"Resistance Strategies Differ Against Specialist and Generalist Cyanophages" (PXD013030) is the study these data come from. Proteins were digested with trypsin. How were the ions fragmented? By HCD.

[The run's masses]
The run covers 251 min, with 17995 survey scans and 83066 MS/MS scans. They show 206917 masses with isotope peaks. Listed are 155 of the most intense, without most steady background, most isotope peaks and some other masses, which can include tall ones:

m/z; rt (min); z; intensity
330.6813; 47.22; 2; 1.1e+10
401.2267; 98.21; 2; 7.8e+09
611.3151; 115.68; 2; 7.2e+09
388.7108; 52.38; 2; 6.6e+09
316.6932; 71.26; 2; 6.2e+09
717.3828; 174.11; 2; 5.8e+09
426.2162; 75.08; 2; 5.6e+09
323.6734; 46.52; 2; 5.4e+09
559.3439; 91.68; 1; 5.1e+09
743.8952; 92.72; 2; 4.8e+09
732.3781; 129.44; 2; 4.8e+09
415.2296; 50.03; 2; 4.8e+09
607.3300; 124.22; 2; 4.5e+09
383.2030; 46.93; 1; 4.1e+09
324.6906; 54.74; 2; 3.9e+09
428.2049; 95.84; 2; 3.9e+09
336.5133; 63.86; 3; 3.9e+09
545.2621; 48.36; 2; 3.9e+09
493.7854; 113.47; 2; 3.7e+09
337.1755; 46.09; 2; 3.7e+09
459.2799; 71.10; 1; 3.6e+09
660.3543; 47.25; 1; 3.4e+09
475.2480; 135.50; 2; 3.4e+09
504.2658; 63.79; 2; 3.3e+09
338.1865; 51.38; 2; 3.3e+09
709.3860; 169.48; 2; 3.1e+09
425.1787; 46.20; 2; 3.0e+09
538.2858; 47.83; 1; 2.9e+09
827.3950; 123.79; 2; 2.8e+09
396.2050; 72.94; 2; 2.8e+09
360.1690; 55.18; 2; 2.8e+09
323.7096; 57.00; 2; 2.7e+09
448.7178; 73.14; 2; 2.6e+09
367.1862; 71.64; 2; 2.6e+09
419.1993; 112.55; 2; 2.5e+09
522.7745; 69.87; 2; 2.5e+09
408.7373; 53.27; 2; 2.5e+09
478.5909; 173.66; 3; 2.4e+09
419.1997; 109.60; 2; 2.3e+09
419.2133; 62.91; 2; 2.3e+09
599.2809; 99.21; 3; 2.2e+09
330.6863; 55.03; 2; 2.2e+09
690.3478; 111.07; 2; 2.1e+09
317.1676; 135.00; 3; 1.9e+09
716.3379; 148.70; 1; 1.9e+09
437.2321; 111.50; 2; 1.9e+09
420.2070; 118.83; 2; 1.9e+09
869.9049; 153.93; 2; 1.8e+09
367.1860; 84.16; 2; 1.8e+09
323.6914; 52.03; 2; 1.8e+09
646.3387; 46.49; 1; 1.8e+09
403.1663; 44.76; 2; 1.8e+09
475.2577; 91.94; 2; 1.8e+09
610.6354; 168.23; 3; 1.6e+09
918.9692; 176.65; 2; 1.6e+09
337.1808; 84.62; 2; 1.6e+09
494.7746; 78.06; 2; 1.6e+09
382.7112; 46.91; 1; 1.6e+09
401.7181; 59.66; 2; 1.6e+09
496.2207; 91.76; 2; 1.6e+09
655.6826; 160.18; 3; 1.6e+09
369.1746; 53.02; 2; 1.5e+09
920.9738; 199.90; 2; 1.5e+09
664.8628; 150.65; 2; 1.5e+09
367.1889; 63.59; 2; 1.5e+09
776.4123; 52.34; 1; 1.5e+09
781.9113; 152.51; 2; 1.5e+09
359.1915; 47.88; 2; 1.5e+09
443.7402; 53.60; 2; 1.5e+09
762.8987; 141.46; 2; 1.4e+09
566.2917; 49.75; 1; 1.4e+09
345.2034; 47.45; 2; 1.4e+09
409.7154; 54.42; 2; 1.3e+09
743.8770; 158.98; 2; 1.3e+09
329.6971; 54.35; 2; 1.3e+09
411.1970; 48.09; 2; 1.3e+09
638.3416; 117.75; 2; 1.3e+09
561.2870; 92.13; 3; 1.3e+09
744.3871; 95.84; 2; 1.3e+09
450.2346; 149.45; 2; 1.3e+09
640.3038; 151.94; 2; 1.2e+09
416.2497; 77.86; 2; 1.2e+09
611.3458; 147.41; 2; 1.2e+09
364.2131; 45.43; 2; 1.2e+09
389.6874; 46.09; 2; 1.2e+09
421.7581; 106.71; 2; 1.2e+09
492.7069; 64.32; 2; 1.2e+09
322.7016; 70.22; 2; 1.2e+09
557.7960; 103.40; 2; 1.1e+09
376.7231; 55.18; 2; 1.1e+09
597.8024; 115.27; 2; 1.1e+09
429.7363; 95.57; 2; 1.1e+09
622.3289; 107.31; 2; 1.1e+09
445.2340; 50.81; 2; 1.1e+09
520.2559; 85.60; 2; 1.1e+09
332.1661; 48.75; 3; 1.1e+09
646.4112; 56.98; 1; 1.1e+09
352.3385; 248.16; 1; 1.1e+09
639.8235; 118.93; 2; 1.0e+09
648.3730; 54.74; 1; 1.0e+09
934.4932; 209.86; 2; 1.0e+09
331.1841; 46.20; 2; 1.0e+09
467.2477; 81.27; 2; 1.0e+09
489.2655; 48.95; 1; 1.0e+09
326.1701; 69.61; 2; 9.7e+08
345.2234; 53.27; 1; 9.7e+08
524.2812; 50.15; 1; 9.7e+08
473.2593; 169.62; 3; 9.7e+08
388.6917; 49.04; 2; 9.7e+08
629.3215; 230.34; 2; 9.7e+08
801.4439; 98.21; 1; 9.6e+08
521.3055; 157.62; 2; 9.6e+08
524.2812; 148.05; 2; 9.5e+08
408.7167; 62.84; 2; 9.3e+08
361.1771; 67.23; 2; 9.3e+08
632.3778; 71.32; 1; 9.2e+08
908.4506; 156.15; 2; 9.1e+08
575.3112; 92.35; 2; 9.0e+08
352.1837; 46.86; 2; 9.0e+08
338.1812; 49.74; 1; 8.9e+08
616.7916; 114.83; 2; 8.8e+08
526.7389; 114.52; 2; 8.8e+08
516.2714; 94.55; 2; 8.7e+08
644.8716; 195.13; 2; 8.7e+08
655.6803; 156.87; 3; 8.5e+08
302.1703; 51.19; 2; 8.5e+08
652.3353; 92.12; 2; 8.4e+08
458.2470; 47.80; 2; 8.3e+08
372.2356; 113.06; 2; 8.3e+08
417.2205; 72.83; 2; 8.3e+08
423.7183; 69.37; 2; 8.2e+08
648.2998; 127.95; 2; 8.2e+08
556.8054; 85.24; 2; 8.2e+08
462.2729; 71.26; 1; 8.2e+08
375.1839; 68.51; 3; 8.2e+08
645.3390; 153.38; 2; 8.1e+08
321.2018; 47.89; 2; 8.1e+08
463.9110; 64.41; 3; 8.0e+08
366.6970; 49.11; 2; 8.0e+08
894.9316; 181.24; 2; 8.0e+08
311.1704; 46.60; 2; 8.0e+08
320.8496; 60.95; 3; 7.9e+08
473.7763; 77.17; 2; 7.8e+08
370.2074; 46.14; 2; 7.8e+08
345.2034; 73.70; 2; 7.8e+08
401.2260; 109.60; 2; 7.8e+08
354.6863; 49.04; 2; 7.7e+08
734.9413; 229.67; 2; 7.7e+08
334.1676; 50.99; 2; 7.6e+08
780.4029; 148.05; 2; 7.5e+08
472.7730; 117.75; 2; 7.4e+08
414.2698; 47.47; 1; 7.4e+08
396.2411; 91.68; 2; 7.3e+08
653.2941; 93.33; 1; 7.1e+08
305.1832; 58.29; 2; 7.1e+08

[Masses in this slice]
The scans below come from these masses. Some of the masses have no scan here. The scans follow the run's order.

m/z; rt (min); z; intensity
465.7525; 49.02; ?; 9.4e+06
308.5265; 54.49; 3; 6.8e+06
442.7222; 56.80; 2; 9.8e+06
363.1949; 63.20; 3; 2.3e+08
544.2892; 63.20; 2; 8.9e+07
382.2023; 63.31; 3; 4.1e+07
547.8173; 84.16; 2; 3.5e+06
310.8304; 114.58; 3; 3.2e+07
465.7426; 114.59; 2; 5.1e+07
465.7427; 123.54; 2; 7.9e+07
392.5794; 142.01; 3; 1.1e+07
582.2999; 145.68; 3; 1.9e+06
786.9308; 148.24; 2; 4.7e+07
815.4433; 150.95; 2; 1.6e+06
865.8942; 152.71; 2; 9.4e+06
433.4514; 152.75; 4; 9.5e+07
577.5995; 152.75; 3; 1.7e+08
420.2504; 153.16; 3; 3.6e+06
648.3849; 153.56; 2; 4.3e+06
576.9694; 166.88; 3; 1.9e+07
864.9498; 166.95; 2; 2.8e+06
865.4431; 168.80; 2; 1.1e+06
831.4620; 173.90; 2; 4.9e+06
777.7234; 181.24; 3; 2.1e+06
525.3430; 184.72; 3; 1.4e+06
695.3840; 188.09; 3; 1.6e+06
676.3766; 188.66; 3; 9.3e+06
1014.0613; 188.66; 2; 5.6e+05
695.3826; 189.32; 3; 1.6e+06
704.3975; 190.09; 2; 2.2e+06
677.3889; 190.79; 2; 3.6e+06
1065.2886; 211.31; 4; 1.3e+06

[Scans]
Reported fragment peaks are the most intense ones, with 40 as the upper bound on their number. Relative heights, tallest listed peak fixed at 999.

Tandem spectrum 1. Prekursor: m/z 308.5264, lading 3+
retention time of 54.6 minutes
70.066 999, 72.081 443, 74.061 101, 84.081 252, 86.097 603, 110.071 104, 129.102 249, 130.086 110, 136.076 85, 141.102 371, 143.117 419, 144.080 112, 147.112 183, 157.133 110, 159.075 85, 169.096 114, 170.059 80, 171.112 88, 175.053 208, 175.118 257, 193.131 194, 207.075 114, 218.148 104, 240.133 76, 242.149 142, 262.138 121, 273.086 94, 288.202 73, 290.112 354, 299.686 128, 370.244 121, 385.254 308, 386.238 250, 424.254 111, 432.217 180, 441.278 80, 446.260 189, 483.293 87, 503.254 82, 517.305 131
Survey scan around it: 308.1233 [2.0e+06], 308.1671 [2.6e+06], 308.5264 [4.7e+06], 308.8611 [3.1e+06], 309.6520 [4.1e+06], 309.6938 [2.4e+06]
Best candidate: K(cam)LAAPPAAK - 50%; alternatively (cam)-KLAAPPAAK - 20%; alternatively something else - 30%
Assignments (best match): 70.066 is immonium P, 74.061 is y1^2, 84.081 is immonium K-17, 86.097 is immonium L/I, 129.102 is y1-18, 130.086 is y1-17, 141.102 is b2-18^2, 147.112 is y1, 169.096 is int. AP, 218.148 is y2, 240.133 is int. AAP, 242.149 is y5^2, 370.244 is b3, 386.238 is y4, 424.254 is b4-17, 441.278 is b4, 483.293 is y5

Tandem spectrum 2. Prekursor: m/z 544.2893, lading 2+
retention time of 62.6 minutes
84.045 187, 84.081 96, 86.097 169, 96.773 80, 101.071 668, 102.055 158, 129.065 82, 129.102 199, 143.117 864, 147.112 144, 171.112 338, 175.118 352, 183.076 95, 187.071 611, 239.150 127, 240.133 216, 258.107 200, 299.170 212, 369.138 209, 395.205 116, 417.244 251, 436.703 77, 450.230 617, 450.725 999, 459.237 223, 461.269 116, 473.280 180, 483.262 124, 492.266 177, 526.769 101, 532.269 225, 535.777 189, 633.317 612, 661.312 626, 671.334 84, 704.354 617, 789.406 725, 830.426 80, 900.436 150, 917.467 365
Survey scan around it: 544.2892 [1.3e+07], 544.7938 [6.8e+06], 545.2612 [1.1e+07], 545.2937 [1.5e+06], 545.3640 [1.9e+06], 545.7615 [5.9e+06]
Best candidate: GIQKEDIER - 99%
Assignments: 84.045 is immonium E-18, 84.081 is immonium K-17, 86.097 is immonium L/I, 101.071 is immonium Q, 102.055 is immonium E, 143.117 is a2, 171.112 is b2, 175.118 is y1, 299.170 is b3, 395.205 is y6^2, 417.244 is y3, 450.230 is y7-18^2, 450.725 is y7-17^2, 459.237 is y7^2, 532.269 is y4, 535.777 is p-17^2, 661.312 is y5, 671.334 is b6, 789.406 is y6, 900.436 is y7-17, 917.467 is y7

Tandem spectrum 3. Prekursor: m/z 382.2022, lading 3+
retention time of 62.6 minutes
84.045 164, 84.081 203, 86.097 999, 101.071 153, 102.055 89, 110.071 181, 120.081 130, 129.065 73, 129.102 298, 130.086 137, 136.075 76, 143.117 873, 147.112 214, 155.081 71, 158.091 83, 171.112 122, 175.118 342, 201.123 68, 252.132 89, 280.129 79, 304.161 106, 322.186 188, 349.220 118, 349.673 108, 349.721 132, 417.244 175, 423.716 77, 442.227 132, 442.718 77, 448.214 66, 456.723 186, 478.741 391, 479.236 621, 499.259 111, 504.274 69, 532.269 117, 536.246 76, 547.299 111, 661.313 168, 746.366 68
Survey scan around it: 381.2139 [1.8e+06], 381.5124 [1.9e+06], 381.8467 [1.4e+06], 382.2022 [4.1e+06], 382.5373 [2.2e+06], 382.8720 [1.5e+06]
Compared with scan 2, the neutral mass is about 57.02 Da heavier. The peaks in common include that scan's b2, y1, y3, y4 and y5. Moved by the same mass, divided by the ion's charge: scan 2's y6^2 to 423.716.
Best candidate: GIQK(cam)EDIER - 75%; alternatively something else - 25%
Assignments: 84.045 is immonium E-18, 86.097 is immonium L/I, 101.071 is immonium Q, 102.055 is immonium E, 143.117 is a2, 158.091 is y1-17, 171.112 is b2, 175.118 is y1, 304.161 is y2, 417.244 is y3, 423.716 is y6^2, 478.741 is y7-18^2, 479.236 is y7-17^2, 532.269 is y4, 661.313 is y5

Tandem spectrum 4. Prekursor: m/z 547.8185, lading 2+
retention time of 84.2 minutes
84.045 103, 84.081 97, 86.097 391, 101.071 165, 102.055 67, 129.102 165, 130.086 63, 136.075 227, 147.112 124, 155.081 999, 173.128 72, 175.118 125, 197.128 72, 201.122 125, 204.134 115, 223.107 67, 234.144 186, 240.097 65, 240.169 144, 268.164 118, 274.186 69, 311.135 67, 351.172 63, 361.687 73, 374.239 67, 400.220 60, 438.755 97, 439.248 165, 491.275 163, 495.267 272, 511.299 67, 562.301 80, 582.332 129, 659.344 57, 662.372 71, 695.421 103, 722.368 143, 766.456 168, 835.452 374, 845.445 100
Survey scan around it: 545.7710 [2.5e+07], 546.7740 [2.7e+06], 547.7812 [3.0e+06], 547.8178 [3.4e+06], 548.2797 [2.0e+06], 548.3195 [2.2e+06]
Best candidate: ISQAIAHGIGK - 85%; alternatively LSQAIAHGIGK - 10%
Assignments (best match): 84.045 is immonium Q-17, 84.081 is immonium K-17, 86.097 is immonium L/I, 101.071 is immonium Q, 129.102 is y1-18, 130.086 is y1-17, 147.112 is y1, 173.128 is a2, 201.122 is b2, 204.134 is y2, 374.239 is y4, 400.220 is b4, 439.248 is y9-17^2, 491.275 is y10^2, 511.299 is y5, 582.332 is y6, 695.421 is y7, 766.456 is y8

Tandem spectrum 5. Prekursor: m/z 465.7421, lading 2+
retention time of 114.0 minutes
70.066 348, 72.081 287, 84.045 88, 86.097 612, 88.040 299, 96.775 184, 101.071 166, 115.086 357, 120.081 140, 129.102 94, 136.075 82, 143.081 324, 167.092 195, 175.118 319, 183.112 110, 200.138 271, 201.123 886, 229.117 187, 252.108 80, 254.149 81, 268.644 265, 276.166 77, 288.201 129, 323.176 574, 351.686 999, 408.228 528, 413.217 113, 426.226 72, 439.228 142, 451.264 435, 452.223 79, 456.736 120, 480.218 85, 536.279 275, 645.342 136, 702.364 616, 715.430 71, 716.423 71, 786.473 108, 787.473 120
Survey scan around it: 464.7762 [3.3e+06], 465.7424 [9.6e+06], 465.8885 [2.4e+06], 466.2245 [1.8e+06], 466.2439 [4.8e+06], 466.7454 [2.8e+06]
Best candidate: DINHYLR - 90%
Assignments: 86.097 is immonium L/I, 88.040 is a1, 136.075 is immonium Y, 175.118 is y1, 201.123 is a2, 229.117 is b2, 252.108 is int. NH, 288.201 is y2, 351.686 is y5^2, 408.228 is y6^2, 451.264 is y3, 452.223 is a4, 456.736 is p-18^2, 480.218 is b4, 702.364 is y5

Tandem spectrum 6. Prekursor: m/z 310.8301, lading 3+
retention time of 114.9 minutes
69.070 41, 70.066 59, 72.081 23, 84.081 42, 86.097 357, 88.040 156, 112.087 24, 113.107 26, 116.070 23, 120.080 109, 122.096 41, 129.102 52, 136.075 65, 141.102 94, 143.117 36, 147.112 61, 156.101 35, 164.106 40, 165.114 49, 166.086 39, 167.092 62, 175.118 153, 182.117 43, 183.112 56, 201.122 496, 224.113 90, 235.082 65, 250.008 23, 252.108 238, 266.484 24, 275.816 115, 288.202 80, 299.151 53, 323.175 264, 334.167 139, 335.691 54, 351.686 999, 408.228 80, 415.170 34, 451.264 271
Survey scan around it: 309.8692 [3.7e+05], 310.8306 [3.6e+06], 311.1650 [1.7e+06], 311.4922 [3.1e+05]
Same neutral mass as scan 5, in a different charge state. The peaks in common include that scan's y1, y2, y3, y5^2 and y6^2.
Best candidate: DINHYLR - 95%
Assignments: 86.097 is immonium L/I, 88.040 is a1, 112.087 is immonium R-17, 136.075 is immonium Y, 175.118 is y1, 201.122 is a2, 224.113 is int. NH-28, 252.108 is int. NH, 288.202 is y2, 351.686 is y5^2, 408.228 is y6^2, 415.170 is int. NHY, 451.264 is y3

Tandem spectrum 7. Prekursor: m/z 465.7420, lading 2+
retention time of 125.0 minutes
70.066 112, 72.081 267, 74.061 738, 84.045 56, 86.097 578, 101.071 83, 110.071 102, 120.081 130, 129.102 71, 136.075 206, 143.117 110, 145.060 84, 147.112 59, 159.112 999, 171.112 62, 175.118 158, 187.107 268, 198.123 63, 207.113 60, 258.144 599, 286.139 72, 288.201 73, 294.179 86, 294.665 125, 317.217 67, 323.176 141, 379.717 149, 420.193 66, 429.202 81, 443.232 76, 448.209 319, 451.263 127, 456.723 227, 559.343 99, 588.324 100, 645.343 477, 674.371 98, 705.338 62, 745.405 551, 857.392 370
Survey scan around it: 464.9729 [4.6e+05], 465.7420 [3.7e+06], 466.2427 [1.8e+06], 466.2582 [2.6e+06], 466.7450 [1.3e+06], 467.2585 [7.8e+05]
Same precursor as scan 5, but 11 min later. Shared peaks include scan 5's y1, y2 and y3.
Best candidate: DINHYLR - 95%
Assignments: 86.097 is immonium L/I, 110.071 is immonium H, 136.075 is immonium Y, 175.118 is y1, 288.201 is y2, 294.665 is y4^2, 451.263 is y3, 588.324 is y4

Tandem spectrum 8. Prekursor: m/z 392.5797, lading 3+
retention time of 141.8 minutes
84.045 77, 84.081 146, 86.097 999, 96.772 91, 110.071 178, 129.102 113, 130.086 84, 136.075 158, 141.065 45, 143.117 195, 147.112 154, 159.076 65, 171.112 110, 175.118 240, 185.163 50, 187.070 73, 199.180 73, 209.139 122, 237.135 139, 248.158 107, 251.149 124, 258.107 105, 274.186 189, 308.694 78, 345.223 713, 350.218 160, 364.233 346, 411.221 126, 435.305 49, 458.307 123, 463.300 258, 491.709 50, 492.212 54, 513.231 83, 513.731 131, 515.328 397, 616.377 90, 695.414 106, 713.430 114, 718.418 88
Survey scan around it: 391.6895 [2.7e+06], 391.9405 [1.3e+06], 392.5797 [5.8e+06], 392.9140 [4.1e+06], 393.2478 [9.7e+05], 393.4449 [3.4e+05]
Best candidate: IVHLPTGLAVR - 99%
Assignments: 86.097 is immonium L/I, 110.071 is immonium H, 141.065 is int. TG-18, 143.117 is int. GL-28, 159.076 is int. TG, 171.112 is int. GL, 175.118 is y1, 185.163 is a2, 209.139 is int. VH-28, 237.135 is int. VH, 251.149 is int. HL, 274.186 is y2, 308.694 is y6^2, 345.223 is y3, 350.218 is b3, 435.305 is a4, 458.307 is y4, 463.300 is b4, 515.328 is y5, 616.377 is y6, 695.414 is y7-18, 713.430 is y7, 718.418 is b7

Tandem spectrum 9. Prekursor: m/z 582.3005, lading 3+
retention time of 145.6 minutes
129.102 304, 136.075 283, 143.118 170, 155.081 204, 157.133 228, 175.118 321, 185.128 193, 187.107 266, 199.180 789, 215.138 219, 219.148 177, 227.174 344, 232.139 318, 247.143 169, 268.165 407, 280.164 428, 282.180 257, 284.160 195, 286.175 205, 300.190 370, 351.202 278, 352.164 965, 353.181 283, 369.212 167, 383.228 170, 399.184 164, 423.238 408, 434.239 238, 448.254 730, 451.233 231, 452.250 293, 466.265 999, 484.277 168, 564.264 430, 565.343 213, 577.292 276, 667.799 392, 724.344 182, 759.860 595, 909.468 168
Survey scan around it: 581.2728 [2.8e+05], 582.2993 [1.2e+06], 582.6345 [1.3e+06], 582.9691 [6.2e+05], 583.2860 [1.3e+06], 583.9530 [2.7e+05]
Best candidate: no confident match

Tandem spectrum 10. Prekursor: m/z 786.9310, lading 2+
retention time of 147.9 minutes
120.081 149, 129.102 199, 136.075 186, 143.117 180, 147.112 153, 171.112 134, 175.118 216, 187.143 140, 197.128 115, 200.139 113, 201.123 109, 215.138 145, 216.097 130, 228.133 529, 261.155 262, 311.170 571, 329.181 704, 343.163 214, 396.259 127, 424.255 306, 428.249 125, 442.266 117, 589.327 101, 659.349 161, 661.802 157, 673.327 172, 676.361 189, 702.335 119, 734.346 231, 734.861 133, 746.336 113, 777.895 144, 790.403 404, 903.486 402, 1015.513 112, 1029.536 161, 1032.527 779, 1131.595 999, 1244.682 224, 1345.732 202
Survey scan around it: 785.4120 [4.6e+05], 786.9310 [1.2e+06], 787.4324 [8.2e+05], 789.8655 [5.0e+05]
Best candidate: LNTIVELNSNTINK - 99%
Assignments: 129.102 is y1-18, 147.112 is y1, 187.143 is int. TI-28, 197.128 is int. TI-18, 200.139 is a2, 215.138 is int. TI, 216.097 is int. NT, 228.133 is b2, 261.155 is y2, 311.170 is b3-18, 329.181 is b3, 424.255 is b4-18, 428.249 is int. NTIV, 442.266 is b4, 589.327 is y5, 676.361 is y6, 790.403 is y7, 903.486 is y8, 1032.527 is y9, 1131.595 is y10, 1244.682 is y11, 1345.732 is y12

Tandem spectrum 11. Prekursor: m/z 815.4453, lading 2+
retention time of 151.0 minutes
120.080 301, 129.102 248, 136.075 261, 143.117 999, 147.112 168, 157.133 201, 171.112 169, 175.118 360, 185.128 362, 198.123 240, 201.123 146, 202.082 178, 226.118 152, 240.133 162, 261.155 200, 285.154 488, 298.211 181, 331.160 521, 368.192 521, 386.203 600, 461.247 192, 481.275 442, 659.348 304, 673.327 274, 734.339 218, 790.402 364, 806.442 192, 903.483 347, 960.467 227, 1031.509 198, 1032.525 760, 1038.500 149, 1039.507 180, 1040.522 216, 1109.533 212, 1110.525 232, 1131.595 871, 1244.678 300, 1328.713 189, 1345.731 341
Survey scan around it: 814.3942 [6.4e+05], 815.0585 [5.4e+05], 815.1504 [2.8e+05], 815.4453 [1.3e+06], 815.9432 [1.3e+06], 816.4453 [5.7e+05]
Compared with scan 10, the neutral mass is about 57.03 Da heavier. The peaks in common include scan 10's y1, y2, y7, y8, y9, y10, y11 and y12. Moved by the same mass: that scan's b2 to 285.154, b3 to 386.203.
Best candidate: (cam)-LNTIVELNSNTINK - 85%; alternatively something else - 15%
Assignments: 129.102 is y1-18, 143.117 is a1, 147.112 is y1, 171.112 is b1, 202.082 is int. NS, 261.155 is y2, 285.154 is b2, 368.192 is b3-18, 386.203 is b3, 481.275 is b4-18, 790.402 is y7, 806.442 is p-18^2, 903.483 is y8, 1032.525 is y9, 1131.595 is y10, 1244.678 is y11, 1328.713 is y12-17, 1345.731 is y12

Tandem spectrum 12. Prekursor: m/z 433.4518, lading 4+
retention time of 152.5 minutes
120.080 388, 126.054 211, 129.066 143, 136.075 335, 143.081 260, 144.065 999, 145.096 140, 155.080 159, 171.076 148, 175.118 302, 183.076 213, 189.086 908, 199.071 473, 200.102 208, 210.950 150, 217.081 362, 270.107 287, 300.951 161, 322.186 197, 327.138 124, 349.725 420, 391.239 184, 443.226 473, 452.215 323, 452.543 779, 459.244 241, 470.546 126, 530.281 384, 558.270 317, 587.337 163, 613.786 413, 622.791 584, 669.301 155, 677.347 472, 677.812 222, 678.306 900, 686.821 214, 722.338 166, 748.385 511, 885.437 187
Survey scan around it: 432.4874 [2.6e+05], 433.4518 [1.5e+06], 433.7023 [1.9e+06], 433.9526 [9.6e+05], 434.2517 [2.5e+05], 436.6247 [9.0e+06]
Best candidate: DTAAQETEHAFAHFR - 99%
Assignments: 120.080 is immonium F, 143.081 is int. AA, 175.118 is y1, 189.086 is a2, 199.071 is b2-18, 200.102 is int. AQ, 217.081 is b2, 270.107 is b3-18, 322.186 is y2, 443.226 is y7^2, 459.244 is y3, 530.281 is y4, 558.270 is y9^2, 613.786 is y10-18^2, 622.791 is y10^2, 677.347 is y5, 677.812 is y11-18^2, 678.306 is y11-17^2, 686.821 is y11^2, 722.338 is y12^2, 748.385 is y6, 885.437 is y7

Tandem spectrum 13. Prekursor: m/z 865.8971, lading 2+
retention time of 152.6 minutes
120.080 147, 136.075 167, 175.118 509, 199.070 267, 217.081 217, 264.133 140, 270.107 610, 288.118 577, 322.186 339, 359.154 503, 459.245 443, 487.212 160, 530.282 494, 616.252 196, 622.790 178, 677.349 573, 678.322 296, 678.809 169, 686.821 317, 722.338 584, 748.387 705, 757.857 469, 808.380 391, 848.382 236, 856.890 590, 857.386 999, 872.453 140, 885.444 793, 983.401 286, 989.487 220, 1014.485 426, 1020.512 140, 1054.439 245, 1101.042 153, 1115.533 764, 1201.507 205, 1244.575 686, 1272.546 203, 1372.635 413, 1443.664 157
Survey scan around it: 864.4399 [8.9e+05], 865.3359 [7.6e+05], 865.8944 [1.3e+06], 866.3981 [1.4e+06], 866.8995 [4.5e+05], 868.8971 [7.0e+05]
The same neutral mass as scan 12, at another charge and at about the same time. The peaks in common include that scan's y3, y4, y5, y6, y7, y10^2, y11^2 and y12^2.
Best candidate: DTAAQETEHAFAHFR - 99%
Assignments: 120.080 is immonium F, 175.118 is y1, 199.070 is b2-18, 217.081 is b2, 270.107 is b3-18, 288.118 is b3, 322.186 is y2, 359.154 is b4, 459.245 is y3, 487.212 is b5, 530.282 is y4, 616.252 is b6, 622.790 is y10^2, 677.349 is y5, 686.821 is y11^2, 722.338 is y12^2, 748.387 is y6, 757.857 is y13^2, 808.380 is y14^2, 856.890 is p-18^2, 857.386 is p-17^2, 885.444 is y7, 983.401 is b9, 1014.485 is y8, 1054.439 is b10, 1115.533 is y9, 1201.507 is b11, 1244.575 is y10, 1272.546 is b12, 1372.635 is y11, 1443.664 is y12

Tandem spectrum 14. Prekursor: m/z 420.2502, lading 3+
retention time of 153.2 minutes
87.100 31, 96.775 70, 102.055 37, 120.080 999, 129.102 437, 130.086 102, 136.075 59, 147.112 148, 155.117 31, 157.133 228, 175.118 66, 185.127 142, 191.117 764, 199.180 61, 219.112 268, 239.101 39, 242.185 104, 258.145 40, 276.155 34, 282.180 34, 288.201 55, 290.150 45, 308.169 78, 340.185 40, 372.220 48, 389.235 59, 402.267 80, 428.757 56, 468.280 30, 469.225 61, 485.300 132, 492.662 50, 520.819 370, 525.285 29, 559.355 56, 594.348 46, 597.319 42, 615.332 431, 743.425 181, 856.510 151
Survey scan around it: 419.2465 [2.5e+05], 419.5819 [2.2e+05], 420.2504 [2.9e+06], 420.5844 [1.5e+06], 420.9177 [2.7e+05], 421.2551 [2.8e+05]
Best candidate: AFALLKPELEK - 99%
Assignments: 102.055 is immonium E, 120.080 is immonium F, 129.102 is y1-18, 130.086 is y1-17, 147.112 is y1, 157.133 is int. AL-28, 185.127 is int. AL, 191.117 is a2, 219.112 is b2, 242.185 is int. LK, 258.145 is y2-18, 276.155 is y2, 290.150 is b3, 308.169 is y5^2, 340.185 is int. PEL, 372.220 is y6^2, 389.235 is y3, 428.757 is y7^2, 468.280 is int. LKPE, 469.225 is int. PELE, 485.300 is y8^2, 520.819 is y9^2, 594.348 is y10^2, 597.319 is y5-18, 615.332 is y5, 743.425 is y6, 856.510 is y7

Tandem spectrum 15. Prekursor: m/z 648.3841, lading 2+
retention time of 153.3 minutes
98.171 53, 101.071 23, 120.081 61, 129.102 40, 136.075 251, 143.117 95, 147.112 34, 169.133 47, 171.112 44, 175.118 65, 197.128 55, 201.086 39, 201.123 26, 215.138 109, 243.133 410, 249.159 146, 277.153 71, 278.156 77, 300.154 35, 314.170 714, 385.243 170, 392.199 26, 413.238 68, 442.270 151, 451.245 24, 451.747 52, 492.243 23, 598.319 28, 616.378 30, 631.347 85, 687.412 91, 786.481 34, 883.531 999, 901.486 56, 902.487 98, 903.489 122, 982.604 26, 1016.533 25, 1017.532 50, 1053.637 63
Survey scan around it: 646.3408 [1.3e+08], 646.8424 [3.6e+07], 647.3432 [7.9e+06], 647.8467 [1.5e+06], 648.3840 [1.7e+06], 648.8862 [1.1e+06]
Best candidate: LEAVPVATVQLR - 99%
Assignments: 101.071 is immonium Q, 143.117 is int. AV-28, 169.133 is int. VP-28, 171.112 is int. AV, 175.118 is y1, 197.128 is int. VP, 201.086 is int. EA, 201.123 is int. TV, 215.138 is a2, 243.133 is b2, 300.154 is int. EAV, 314.170 is b3, 385.243 is a4, 413.238 is b4, 442.270 is y8^2, 616.378 is y5, 687.412 is y6, 786.481 is y7, 883.531 is y8, 982.604 is y9, 1053.637 is y10

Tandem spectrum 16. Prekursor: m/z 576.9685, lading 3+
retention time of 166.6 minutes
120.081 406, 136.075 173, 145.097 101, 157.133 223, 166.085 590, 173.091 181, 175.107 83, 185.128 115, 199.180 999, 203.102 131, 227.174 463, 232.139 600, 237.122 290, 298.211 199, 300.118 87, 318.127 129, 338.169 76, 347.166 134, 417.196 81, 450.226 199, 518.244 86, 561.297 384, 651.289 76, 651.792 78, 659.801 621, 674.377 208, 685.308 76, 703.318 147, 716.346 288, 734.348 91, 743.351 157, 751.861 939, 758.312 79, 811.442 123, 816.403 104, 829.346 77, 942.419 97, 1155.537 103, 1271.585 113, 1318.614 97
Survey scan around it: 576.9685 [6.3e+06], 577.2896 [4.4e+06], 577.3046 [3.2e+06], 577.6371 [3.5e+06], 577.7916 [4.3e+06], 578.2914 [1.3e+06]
Best candidate: LIALYDDNHITIDGR - 99%
Assignments: 136.075 is immonium Y, 157.133 is int. IA-28, 185.128 is int. IA, 199.180 is a2, 227.174 is b2, 232.139 is y2, 298.211 is b3, 347.166 is y3, 561.297 is y5, 651.289 is y11-17^2, 651.792 is y11-17^2 iso1, 659.801 is y11^2, 674.377 is y6, 716.346 is y12^2, 743.351 is y13-17^2, 751.861 is y13^2, 811.442 is y7, 1155.537 is y10

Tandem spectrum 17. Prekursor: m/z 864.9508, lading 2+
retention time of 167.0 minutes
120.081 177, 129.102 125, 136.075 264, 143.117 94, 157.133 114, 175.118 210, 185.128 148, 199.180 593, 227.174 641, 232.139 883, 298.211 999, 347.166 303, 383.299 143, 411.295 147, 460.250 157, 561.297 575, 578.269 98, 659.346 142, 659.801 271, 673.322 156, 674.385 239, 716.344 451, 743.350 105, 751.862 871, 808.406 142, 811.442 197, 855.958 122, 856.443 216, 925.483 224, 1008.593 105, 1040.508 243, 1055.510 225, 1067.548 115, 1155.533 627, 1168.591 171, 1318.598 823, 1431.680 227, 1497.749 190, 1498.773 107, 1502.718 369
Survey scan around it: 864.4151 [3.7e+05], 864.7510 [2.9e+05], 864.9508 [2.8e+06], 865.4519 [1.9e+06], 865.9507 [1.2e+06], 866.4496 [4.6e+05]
Same neutral mass as scan 16, at another charge and at about the same time. The peaks in common include that scan's y3, y5, y6, y7, y10, y11^2, y12^2 and y13^2.
Best candidate: LIALYDDNHITIDGR - 99%
Assignments: 136.075 is immonium Y, 157.133 is int. IA-28, 175.118 is y1, 185.128 is int. IA, 199.180 is a2, 227.174 is b2, 232.139 is y2, 298.211 is b3, 347.166 is y3, 383.299 is a4, 411.295 is b4, 460.250 is y4, 561.297 is y5, 578.269 is y10^2, 659.801 is y11^2, 674.385 is y6, 716.344 is y12^2, 743.350 is y13-17^2, 751.862 is y13^2, 808.406 is y14^2, 811.442 is y7, 925.483 is y8, 1040.508 is y9, 1055.510 is b9, 1155.533 is y10, 1168.591 is b10, 1318.598 is y11, 1431.680 is y12, 1497.749 is b13, 1502.718 is y13

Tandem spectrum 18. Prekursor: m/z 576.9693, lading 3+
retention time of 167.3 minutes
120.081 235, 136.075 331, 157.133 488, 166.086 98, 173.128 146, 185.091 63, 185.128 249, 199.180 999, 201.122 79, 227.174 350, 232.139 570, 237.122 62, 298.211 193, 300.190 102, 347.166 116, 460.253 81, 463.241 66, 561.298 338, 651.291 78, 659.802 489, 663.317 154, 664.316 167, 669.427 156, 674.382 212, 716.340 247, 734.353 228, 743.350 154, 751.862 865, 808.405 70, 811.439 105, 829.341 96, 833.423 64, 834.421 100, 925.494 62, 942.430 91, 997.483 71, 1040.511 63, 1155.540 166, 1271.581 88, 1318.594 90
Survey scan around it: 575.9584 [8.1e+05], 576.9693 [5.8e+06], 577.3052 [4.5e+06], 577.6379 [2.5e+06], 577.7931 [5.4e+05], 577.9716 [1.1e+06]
The same neutral mass as scan 17, in a different charge state and at about the same time. Recurring here: scan 17's y7, y9, y10, y11, y11^2, y12^2, y13^2 and y14^2.
Best candidate: LIALYDDNHITIDGR - 99%
Assignments: 136.075 is immonium Y, 157.133 is int. IA-28, 185.128 is int. IA, 199.180 is a2, 227.174 is b2, 232.139 is y2, 298.211 is b3, 347.166 is y3, 460.253 is y4, 463.241 is y8^2, 561.298 is y5, 651.291 is y11-17^2, 659.802 is y11^2, 674.382 is y6, 716.340 is y12^2, 743.350 is y13-17^2, 751.862 is y13^2, 808.405 is y14^2, 811.439 is y7, 1040.511 is y9, 1155.540 is y10, 1318.594 is y11

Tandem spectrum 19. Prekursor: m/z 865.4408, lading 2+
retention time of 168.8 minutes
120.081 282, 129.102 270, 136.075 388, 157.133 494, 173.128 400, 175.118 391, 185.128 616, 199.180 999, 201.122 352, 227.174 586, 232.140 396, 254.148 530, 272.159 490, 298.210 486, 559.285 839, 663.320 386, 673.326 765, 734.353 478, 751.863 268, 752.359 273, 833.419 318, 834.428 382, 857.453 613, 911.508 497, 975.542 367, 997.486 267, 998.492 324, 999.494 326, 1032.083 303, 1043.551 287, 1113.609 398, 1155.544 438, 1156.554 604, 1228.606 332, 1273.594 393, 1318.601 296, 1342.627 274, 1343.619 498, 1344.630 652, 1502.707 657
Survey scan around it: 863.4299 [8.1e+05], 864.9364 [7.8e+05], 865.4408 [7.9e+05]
Best candidate: LIALYDDNHITIDGR as its M+1 isotope - 55%; alternatively something else - 45%
Assignments: 136.075 is immonium Y, 175.118 is y1, 199.180 is a2, 227.174 is b2, 232.140 is y2, 298.210 is b3, 751.863 is y13^2, 752.359 is y13^2 iso1, 1155.544 is y10, 1156.554 is y10 iso1, 1318.601 is y11, 1502.707 is y13

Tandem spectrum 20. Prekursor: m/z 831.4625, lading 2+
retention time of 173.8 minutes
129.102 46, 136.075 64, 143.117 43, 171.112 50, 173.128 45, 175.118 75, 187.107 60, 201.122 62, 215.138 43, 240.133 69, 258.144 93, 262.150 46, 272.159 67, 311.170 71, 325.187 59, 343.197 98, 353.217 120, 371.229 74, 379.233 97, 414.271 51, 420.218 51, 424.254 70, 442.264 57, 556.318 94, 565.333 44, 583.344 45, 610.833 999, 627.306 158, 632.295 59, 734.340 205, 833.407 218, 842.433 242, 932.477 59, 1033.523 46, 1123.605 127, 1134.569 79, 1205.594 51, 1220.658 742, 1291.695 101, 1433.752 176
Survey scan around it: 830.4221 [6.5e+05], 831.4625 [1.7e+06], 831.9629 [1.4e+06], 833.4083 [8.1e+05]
Best candidate: AVSIAPPALPLPSGESR - 99%
Assignments: 143.117 is a2, 171.112 is b2, 173.128 is int. SI-28, 175.118 is y1, 187.107 is int. VS, 201.122 is int. SI, 240.133 is b3-18, 258.144 is b3, 262.150 is y2, 272.159 is int. SIA, 353.217 is b4-18, 371.229 is b4, 379.233 is int. IAPP, 414.271 is a5, 424.254 is b5-18, 442.264 is b5, 610.833 is y12^2, 632.295 is y6, 842.433 is y8, 1123.605 is y11, 1220.658 is y12, 1291.695 is y13

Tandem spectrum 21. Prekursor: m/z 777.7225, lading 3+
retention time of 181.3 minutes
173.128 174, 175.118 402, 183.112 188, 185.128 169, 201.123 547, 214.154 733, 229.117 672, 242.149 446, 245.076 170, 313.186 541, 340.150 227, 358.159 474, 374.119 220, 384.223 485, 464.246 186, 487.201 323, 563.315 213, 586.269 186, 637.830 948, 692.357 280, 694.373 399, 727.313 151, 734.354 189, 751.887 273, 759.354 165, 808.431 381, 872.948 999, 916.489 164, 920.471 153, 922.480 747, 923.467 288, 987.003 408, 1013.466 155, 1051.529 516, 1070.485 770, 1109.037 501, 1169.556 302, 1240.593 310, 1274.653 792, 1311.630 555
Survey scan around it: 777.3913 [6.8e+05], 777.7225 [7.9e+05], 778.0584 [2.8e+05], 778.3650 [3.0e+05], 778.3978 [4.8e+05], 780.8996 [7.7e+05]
Best candidate: IDQ(deam)EVELDIPEKDLEVTTSR as its M+1 isotope - 90%
Assignments: 175.118 is y1, 201.123 is a2, 229.117 is b2, 245.076 is int. DQ(deam), 340.150 is b3-18, 358.159 is b3, 374.119 is int. DQ(deam)E, 464.246 is y4, 487.201 is b4, 563.315 is y5, 586.269 is b5, 637.830 is y11^2, 692.357 is y6, 694.373 is y12^2, 751.887 is y13^2, 808.431 is y14^2, 872.948 is y15^2, 920.471 is y8, 922.480 is y16^2, 987.003 is y17^2, 1051.529 is y18^2, 1109.037 is y19^2, 1274.653 is y11

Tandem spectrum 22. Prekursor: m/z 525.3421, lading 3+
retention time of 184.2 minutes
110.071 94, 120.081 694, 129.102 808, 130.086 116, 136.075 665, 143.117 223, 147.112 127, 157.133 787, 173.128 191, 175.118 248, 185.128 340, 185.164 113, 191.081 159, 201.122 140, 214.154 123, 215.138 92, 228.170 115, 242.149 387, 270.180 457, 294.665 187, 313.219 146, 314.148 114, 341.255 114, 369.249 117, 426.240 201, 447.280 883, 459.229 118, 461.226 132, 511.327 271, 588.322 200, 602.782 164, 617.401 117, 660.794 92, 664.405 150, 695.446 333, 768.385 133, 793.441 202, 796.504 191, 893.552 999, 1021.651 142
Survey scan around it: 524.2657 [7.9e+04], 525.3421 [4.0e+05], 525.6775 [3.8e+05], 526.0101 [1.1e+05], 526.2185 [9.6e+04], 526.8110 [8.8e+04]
Best candidate: ALGVLVKPPGAGLLIR - 90%
Assignments: 157.133 is a2, 175.118 is y1, 185.128 is b2, 214.154 is a3, 228.170 is int. VK, 242.149 is b3, 270.180 is int. LGV, 341.255 is int. LVK, 369.249 is int. GVLV, 447.280 is y9^2, 511.327 is y10^2, 617.401 is y12^2, 695.446 is y14^2, 796.504 is y8, 893.552 is y9, 1021.651 is y10

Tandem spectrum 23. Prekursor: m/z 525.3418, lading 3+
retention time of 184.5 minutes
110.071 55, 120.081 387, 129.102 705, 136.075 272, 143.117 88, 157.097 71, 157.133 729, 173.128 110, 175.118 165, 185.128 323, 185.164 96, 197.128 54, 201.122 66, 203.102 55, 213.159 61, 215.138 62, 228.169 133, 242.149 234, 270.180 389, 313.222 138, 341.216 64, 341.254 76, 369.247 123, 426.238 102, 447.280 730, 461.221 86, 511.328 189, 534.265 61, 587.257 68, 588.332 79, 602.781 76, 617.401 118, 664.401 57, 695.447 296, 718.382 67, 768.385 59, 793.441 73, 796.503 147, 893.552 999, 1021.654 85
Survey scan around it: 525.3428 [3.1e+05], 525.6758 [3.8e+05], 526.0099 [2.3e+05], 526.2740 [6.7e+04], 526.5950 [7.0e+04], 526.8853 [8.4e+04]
Same precursor as scan 22 and at about the same time. The peaks in common include scan 22's y1, y8, y9, y9^2, y10, y10^2, y12^2 and y14^2.
Best candidate: ALGVLVKPPGAGLLIR - 90%
Assignments: 129.102 is int. GV-28, 157.097 is int. GV, 157.133 is a2, 175.118 is y1, 185.128 is b2, 185.164 is int. VL-28, 213.159 is int. VL, 228.169 is int. VK, 242.149 is b3, 270.180 is int. LGV, 313.222 is a4, 341.216 is b4, 341.254 is int. LVK, 369.247 is int. GVLV, 447.280 is y9^2, 511.328 is y10^2, 617.401 is y12^2, 695.447 is y14^2, 796.503 is y8, 893.552 is y9, 1021.654 is y10

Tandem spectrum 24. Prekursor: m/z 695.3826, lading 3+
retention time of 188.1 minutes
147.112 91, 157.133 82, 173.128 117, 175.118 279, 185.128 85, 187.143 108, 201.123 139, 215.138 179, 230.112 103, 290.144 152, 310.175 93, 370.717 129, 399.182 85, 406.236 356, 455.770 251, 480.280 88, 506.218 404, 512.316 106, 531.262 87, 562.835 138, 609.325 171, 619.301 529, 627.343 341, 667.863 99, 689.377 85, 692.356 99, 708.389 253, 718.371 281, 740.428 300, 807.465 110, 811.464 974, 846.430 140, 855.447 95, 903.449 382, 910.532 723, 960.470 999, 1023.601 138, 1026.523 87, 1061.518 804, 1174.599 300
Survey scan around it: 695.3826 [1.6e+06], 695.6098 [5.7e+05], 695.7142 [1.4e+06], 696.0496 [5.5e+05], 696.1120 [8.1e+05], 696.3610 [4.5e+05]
Best candidate: K(cam)AALADIAVLTGGQVISEDR - 40%; alternatively (cam)-KAALADIAVLTGGQVISEDR - 30%; alternatively something else - 30%
Assignments (best match): 157.133 is int. AL-28, 173.128 is int. IS-28, 175.118 is y1, 185.128 is int. AL, 187.143 is int. LT-28, 201.123 is int. IS, 215.138 is int. LT, 290.144 is y2, 370.717 is b7^2, 406.236 is b8^2, 455.770 is b9^2, 506.218 is y4, 512.316 is b5, 531.262 is y10^2, 562.835 is b11^2, 619.301 is y5, 627.343 is b6, 689.377 is p-18^3, 718.371 is y6, 740.428 is b7, 811.464 is b8, 846.430 is y7, 903.449 is y8, 910.532 is b9, 960.470 is y9, 1061.518 is y10, 1174.599 is y11

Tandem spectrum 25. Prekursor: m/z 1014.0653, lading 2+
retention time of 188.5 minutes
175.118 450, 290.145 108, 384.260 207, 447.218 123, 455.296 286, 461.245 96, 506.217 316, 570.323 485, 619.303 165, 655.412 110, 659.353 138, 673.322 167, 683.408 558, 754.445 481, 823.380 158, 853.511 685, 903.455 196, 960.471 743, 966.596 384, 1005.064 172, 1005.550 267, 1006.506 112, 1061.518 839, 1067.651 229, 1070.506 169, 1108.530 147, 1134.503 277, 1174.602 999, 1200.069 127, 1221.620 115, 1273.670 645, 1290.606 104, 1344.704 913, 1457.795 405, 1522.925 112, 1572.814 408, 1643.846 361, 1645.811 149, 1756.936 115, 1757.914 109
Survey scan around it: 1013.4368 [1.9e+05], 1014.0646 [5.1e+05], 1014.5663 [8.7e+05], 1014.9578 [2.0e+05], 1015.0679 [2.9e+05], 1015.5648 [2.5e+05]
Best candidate: KAALADIAVLTGGQVISEDR - 90%
Assignments: 175.118 is y1, 290.145 is y2, 384.260 is b4, 455.296 is b5, 506.217 is y4, 570.323 is b6, 619.303 is y5, 655.412 is a7, 683.408 is b7, 754.445 is b8, 853.511 is b9, 903.455 is y8, 960.471 is y9, 966.596 is b10, 1005.550 is p-17^2, 1061.518 is y10, 1067.651 is b11, 1174.602 is y11, 1273.670 is y12, 1344.704 is y13, 1457.795 is y14, 1572.814 is y15, 1643.846 is y16, 1756.936 is y17

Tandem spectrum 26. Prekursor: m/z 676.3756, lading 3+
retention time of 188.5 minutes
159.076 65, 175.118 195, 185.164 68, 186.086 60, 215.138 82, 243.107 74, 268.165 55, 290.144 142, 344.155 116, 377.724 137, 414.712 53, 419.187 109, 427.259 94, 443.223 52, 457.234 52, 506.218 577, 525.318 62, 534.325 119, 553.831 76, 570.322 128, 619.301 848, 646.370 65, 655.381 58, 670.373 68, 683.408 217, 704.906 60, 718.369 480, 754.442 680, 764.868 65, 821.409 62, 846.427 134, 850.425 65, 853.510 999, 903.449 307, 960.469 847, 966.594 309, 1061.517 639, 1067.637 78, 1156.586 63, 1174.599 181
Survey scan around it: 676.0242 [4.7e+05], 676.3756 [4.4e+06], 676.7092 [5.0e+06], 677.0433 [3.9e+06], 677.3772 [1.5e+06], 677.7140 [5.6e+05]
Same neutral mass as scan 25, at another charge and at about the same time. The peaks in common include that scan's y1, y2, y4, y5, y8, y9, y10 and y11.
Best candidate: KAALADIAVLTGGQVISEDR - 99%
Assignments: 159.076 is int. TG, 175.118 is y1, 186.086 is int. GQ, 215.138 is int. LT, 243.107 is int. GGQ, 290.144 is y2, 344.155 is int. TGGQ, 377.724 is b8^2, 414.712 is y7-18^2, 419.187 is y3, 427.259 is b9^2, 443.223 is y8-18^2, 506.218 is y4, 525.318 is b11-18^2, 534.325 is b11^2, 553.831 is b12-18^2, 570.322 is b6, 619.301 is y5, 646.370 is b14-18^2, 670.373 is p-18^3, 683.408 is b7, 704.906 is b15^2, 718.369 is y6, 754.442 is b8, 846.427 is y7, 853.510 is b9, 903.449 is y8, 960.469 is y9, 966.594 is b10, 1061.517 is y10, 1067.637 is b11, 1156.586 is y11-18, 1174.599 is y11

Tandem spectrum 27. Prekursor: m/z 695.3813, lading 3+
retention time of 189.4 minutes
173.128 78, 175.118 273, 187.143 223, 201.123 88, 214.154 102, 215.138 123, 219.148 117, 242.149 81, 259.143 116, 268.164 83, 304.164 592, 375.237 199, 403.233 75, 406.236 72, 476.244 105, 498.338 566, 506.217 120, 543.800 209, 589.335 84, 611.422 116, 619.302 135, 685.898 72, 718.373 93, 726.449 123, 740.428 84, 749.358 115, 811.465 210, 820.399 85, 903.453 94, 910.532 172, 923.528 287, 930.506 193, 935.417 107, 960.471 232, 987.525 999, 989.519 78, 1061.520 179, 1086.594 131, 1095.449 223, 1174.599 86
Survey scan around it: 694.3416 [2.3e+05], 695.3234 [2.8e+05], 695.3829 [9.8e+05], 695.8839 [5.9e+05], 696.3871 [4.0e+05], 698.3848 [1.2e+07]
Against scan 25, the neutral mass is about 57.01 Da heavier. The peaks in common include scan 25's y1, y4, y5, y8, y9, y10 and y11. Moved by the same mass: that scan's b7 to 740.428, b8 to 811.465, b9 to 910.532.
Best candidate: K(cam)AALADIAVLTGGQVISEDR - 50%; alternatively (cam)-KAALADIAVLTGGQVISEDR - 15%; alternatively KAALAD(cam)IAVLTGGQVISEDR - 10%; alternatively something else - 25%
Assignments (best match): 175.118 is y1, 406.236 is b8^2, 506.217 is y4, 619.302 is y5, 718.373 is y6, 740.428 is b7, 811.465 is b8, 903.453 is y8, 910.532 is b9, 960.471 is y9, 1061.520 is y10, 1174.599 is y11

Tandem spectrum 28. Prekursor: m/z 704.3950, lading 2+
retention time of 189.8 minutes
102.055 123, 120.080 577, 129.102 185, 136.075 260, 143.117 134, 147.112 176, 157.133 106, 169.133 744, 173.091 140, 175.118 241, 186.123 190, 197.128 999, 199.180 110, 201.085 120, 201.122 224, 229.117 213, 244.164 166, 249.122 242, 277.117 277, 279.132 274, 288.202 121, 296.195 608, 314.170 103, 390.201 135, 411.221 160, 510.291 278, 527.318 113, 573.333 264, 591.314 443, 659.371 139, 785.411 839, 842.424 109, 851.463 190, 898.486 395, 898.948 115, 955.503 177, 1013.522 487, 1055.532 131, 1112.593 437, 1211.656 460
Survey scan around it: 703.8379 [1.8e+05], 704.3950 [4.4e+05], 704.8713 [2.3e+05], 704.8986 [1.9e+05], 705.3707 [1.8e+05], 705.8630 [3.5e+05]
Best candidate: PVVVDLPDGVELR - 99%
Assignments: 102.055 is immonium E, 169.133 is a2, 175.118 is y1, 197.128 is b2, 201.122 is int. DL-28, 229.117 is int. DL, 288.202 is y2, 296.195 is b3, 314.170 is int. VVD, 510.291 is b5, 573.333 is y5, 785.411 is y7, 1013.522 is y9, 1112.593 is y10, 1211.656 is y11

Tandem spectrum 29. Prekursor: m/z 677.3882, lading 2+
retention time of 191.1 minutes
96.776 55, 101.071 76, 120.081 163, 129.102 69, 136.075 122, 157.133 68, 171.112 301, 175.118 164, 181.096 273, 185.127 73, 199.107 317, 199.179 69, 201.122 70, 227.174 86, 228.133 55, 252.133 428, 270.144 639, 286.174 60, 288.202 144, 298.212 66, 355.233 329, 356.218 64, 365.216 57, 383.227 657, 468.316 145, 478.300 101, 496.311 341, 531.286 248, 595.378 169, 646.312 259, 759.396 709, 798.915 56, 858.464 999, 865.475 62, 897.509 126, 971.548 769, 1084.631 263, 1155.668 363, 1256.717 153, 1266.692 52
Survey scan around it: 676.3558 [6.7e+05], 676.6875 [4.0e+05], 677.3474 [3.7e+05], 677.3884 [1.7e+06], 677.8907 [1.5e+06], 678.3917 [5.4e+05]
Best candidate: PTALLVIDNELR - 99%
Assignments: 157.133 is int. AL-28, 171.112 is a2, 175.118 is y1, 181.096 is b2-18, 185.127 is int. AL, 199.107 is b2, 199.179 is int. LL-28, 227.174 is int. LL, 252.133 is b3-18, 270.144 is b3, 286.174 is int. TAL, 288.202 is y2, 298.212 is int. ALL, 355.233 is a4, 365.216 is b4-18, 383.227 is b4, 468.316 is a5, 478.300 is b5-18, 496.311 is b5, 531.286 is y4, 595.378 is b6, 646.312 is y5, 759.396 is y6, 858.464 is y7, 971.548 is y8, 1084.631 is y9, 1155.668 is y10, 1256.717 is y11

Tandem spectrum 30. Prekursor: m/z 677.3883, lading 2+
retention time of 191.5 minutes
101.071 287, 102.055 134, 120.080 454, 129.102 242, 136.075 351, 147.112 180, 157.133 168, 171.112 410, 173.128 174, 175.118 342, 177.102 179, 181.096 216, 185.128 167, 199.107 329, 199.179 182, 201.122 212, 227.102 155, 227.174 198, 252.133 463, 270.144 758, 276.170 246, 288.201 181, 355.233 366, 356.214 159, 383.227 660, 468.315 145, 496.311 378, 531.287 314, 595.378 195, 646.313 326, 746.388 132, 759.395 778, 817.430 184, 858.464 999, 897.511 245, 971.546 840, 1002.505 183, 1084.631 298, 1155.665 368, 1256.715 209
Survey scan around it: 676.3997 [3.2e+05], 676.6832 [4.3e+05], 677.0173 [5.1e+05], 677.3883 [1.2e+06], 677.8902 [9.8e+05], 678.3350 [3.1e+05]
The same precursor as scan 29 and at about the same time. Recurring here: scan 29's y4, y5, y6, y7, y8, y9, y10 and y11.
Best candidate: PTALLVIDNELR - 99%
Assignments: 102.055 is immonium E, 157.133 is int. AL-28, 171.112 is a2, 175.118 is y1, 181.096 is b2-18, 185.128 is int. AL, 199.107 is b2, 199.179 is int. LL-28, 227.174 is int. LL, 252.133 is b3-18, 270.144 is b3, 288.201 is y2, 355.233 is a4, 383.227 is b4, 468.315 is a5, 496.311 is b5, 531.287 is y4, 595.378 is b6, 646.313 is y5, 759.395 is y6, 858.464 is y7, 971.546 is y8, 1084.631 is y9, 1155.665 is y10, 1256.715 is y11

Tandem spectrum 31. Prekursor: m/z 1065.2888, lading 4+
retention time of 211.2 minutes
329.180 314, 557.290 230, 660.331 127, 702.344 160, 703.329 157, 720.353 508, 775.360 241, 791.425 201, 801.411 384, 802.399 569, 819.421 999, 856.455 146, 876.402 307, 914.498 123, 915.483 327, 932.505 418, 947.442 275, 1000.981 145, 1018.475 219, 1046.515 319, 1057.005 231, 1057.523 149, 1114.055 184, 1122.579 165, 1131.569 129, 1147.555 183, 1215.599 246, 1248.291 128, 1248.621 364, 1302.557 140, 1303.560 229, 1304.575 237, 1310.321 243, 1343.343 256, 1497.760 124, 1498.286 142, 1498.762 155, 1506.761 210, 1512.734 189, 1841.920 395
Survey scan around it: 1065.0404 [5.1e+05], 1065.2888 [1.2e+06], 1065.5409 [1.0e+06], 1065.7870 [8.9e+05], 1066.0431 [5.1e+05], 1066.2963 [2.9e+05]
Best candidate: TQVSVVYENDKPVEIDTILISTQHTAEVTGLTDEQEVR as its M+1 isotope - 70%; alternatively TQVSVVYEN(deam)DKPVEIDTILISTQHTAEVTGLTDEQEVR - 15%
Assignments (best match): 329.180 is b3, 660.331 is y5, 775.360 is y6, 876.402 is y7, 1000.981 is y18^2, 1046.515 is y9, 1057.523 is y19^2, 1114.055 is y20^2, 1147.555 is y10, 1248.291 is y33^3, 1248.621 is y33^3 iso1, 1310.321 is y35^3, 1343.343 is y36^3, 1497.760 is y27^2

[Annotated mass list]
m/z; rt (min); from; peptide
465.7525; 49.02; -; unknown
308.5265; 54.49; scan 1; K(cam)LAAPPAAK (uncertain)
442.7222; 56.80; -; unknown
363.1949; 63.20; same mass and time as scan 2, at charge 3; GIQKEDIER
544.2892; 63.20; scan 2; GIQKEDIER
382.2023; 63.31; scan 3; GIQK(cam)EDIER (uncertain)
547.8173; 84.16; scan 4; ISQAIAHGIGK
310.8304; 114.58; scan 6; DINHYLR
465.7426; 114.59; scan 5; DINHYLR
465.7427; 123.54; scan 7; DINHYLR
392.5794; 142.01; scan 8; IVHLPTGLAVR
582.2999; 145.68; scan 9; unknown
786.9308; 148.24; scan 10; LNTIVELNSNTINK
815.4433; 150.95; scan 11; (cam)-LNTIVELNSNTINK
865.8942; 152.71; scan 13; DTAAQETEHAFAHFR
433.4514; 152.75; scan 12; DTAAQETEHAFAHFR
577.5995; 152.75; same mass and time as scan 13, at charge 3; DTAAQETEHAFAHFR
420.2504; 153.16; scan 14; AFALLKPELEK
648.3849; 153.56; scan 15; LEAVPVATVQLR
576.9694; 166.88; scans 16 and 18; LIALYDDNHITIDGR
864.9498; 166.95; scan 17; LIALYDDNHITIDGR
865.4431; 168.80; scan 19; LIALYDDNHITIDGR as its M+1 isotope (uncertain)
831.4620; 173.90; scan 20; AVSIAPPALPLPSGESR
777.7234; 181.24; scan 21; IDQ(deam)EVELDIPEKDLEVTTSR as its M+1 isotope
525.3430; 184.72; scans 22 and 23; ALGVLVKPPGAGLLIR
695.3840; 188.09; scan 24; K(cam)AALADIAVLTGGQVISEDR (only a guess)
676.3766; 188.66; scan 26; KAALADIAVLTGGQVISEDR
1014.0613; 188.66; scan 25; KAALADIAVLTGGQVISEDR
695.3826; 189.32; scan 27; K(cam)AALADIAVLTGGQVISEDR (uncertain)
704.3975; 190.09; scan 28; PVVVDLPDGVELR
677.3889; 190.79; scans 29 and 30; PTALLVIDNELR
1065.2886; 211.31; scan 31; TQVSVVYENDKPVEIDTILISTQHTAEVTGLTDEQEVR as its M+1 isotope (uncertain)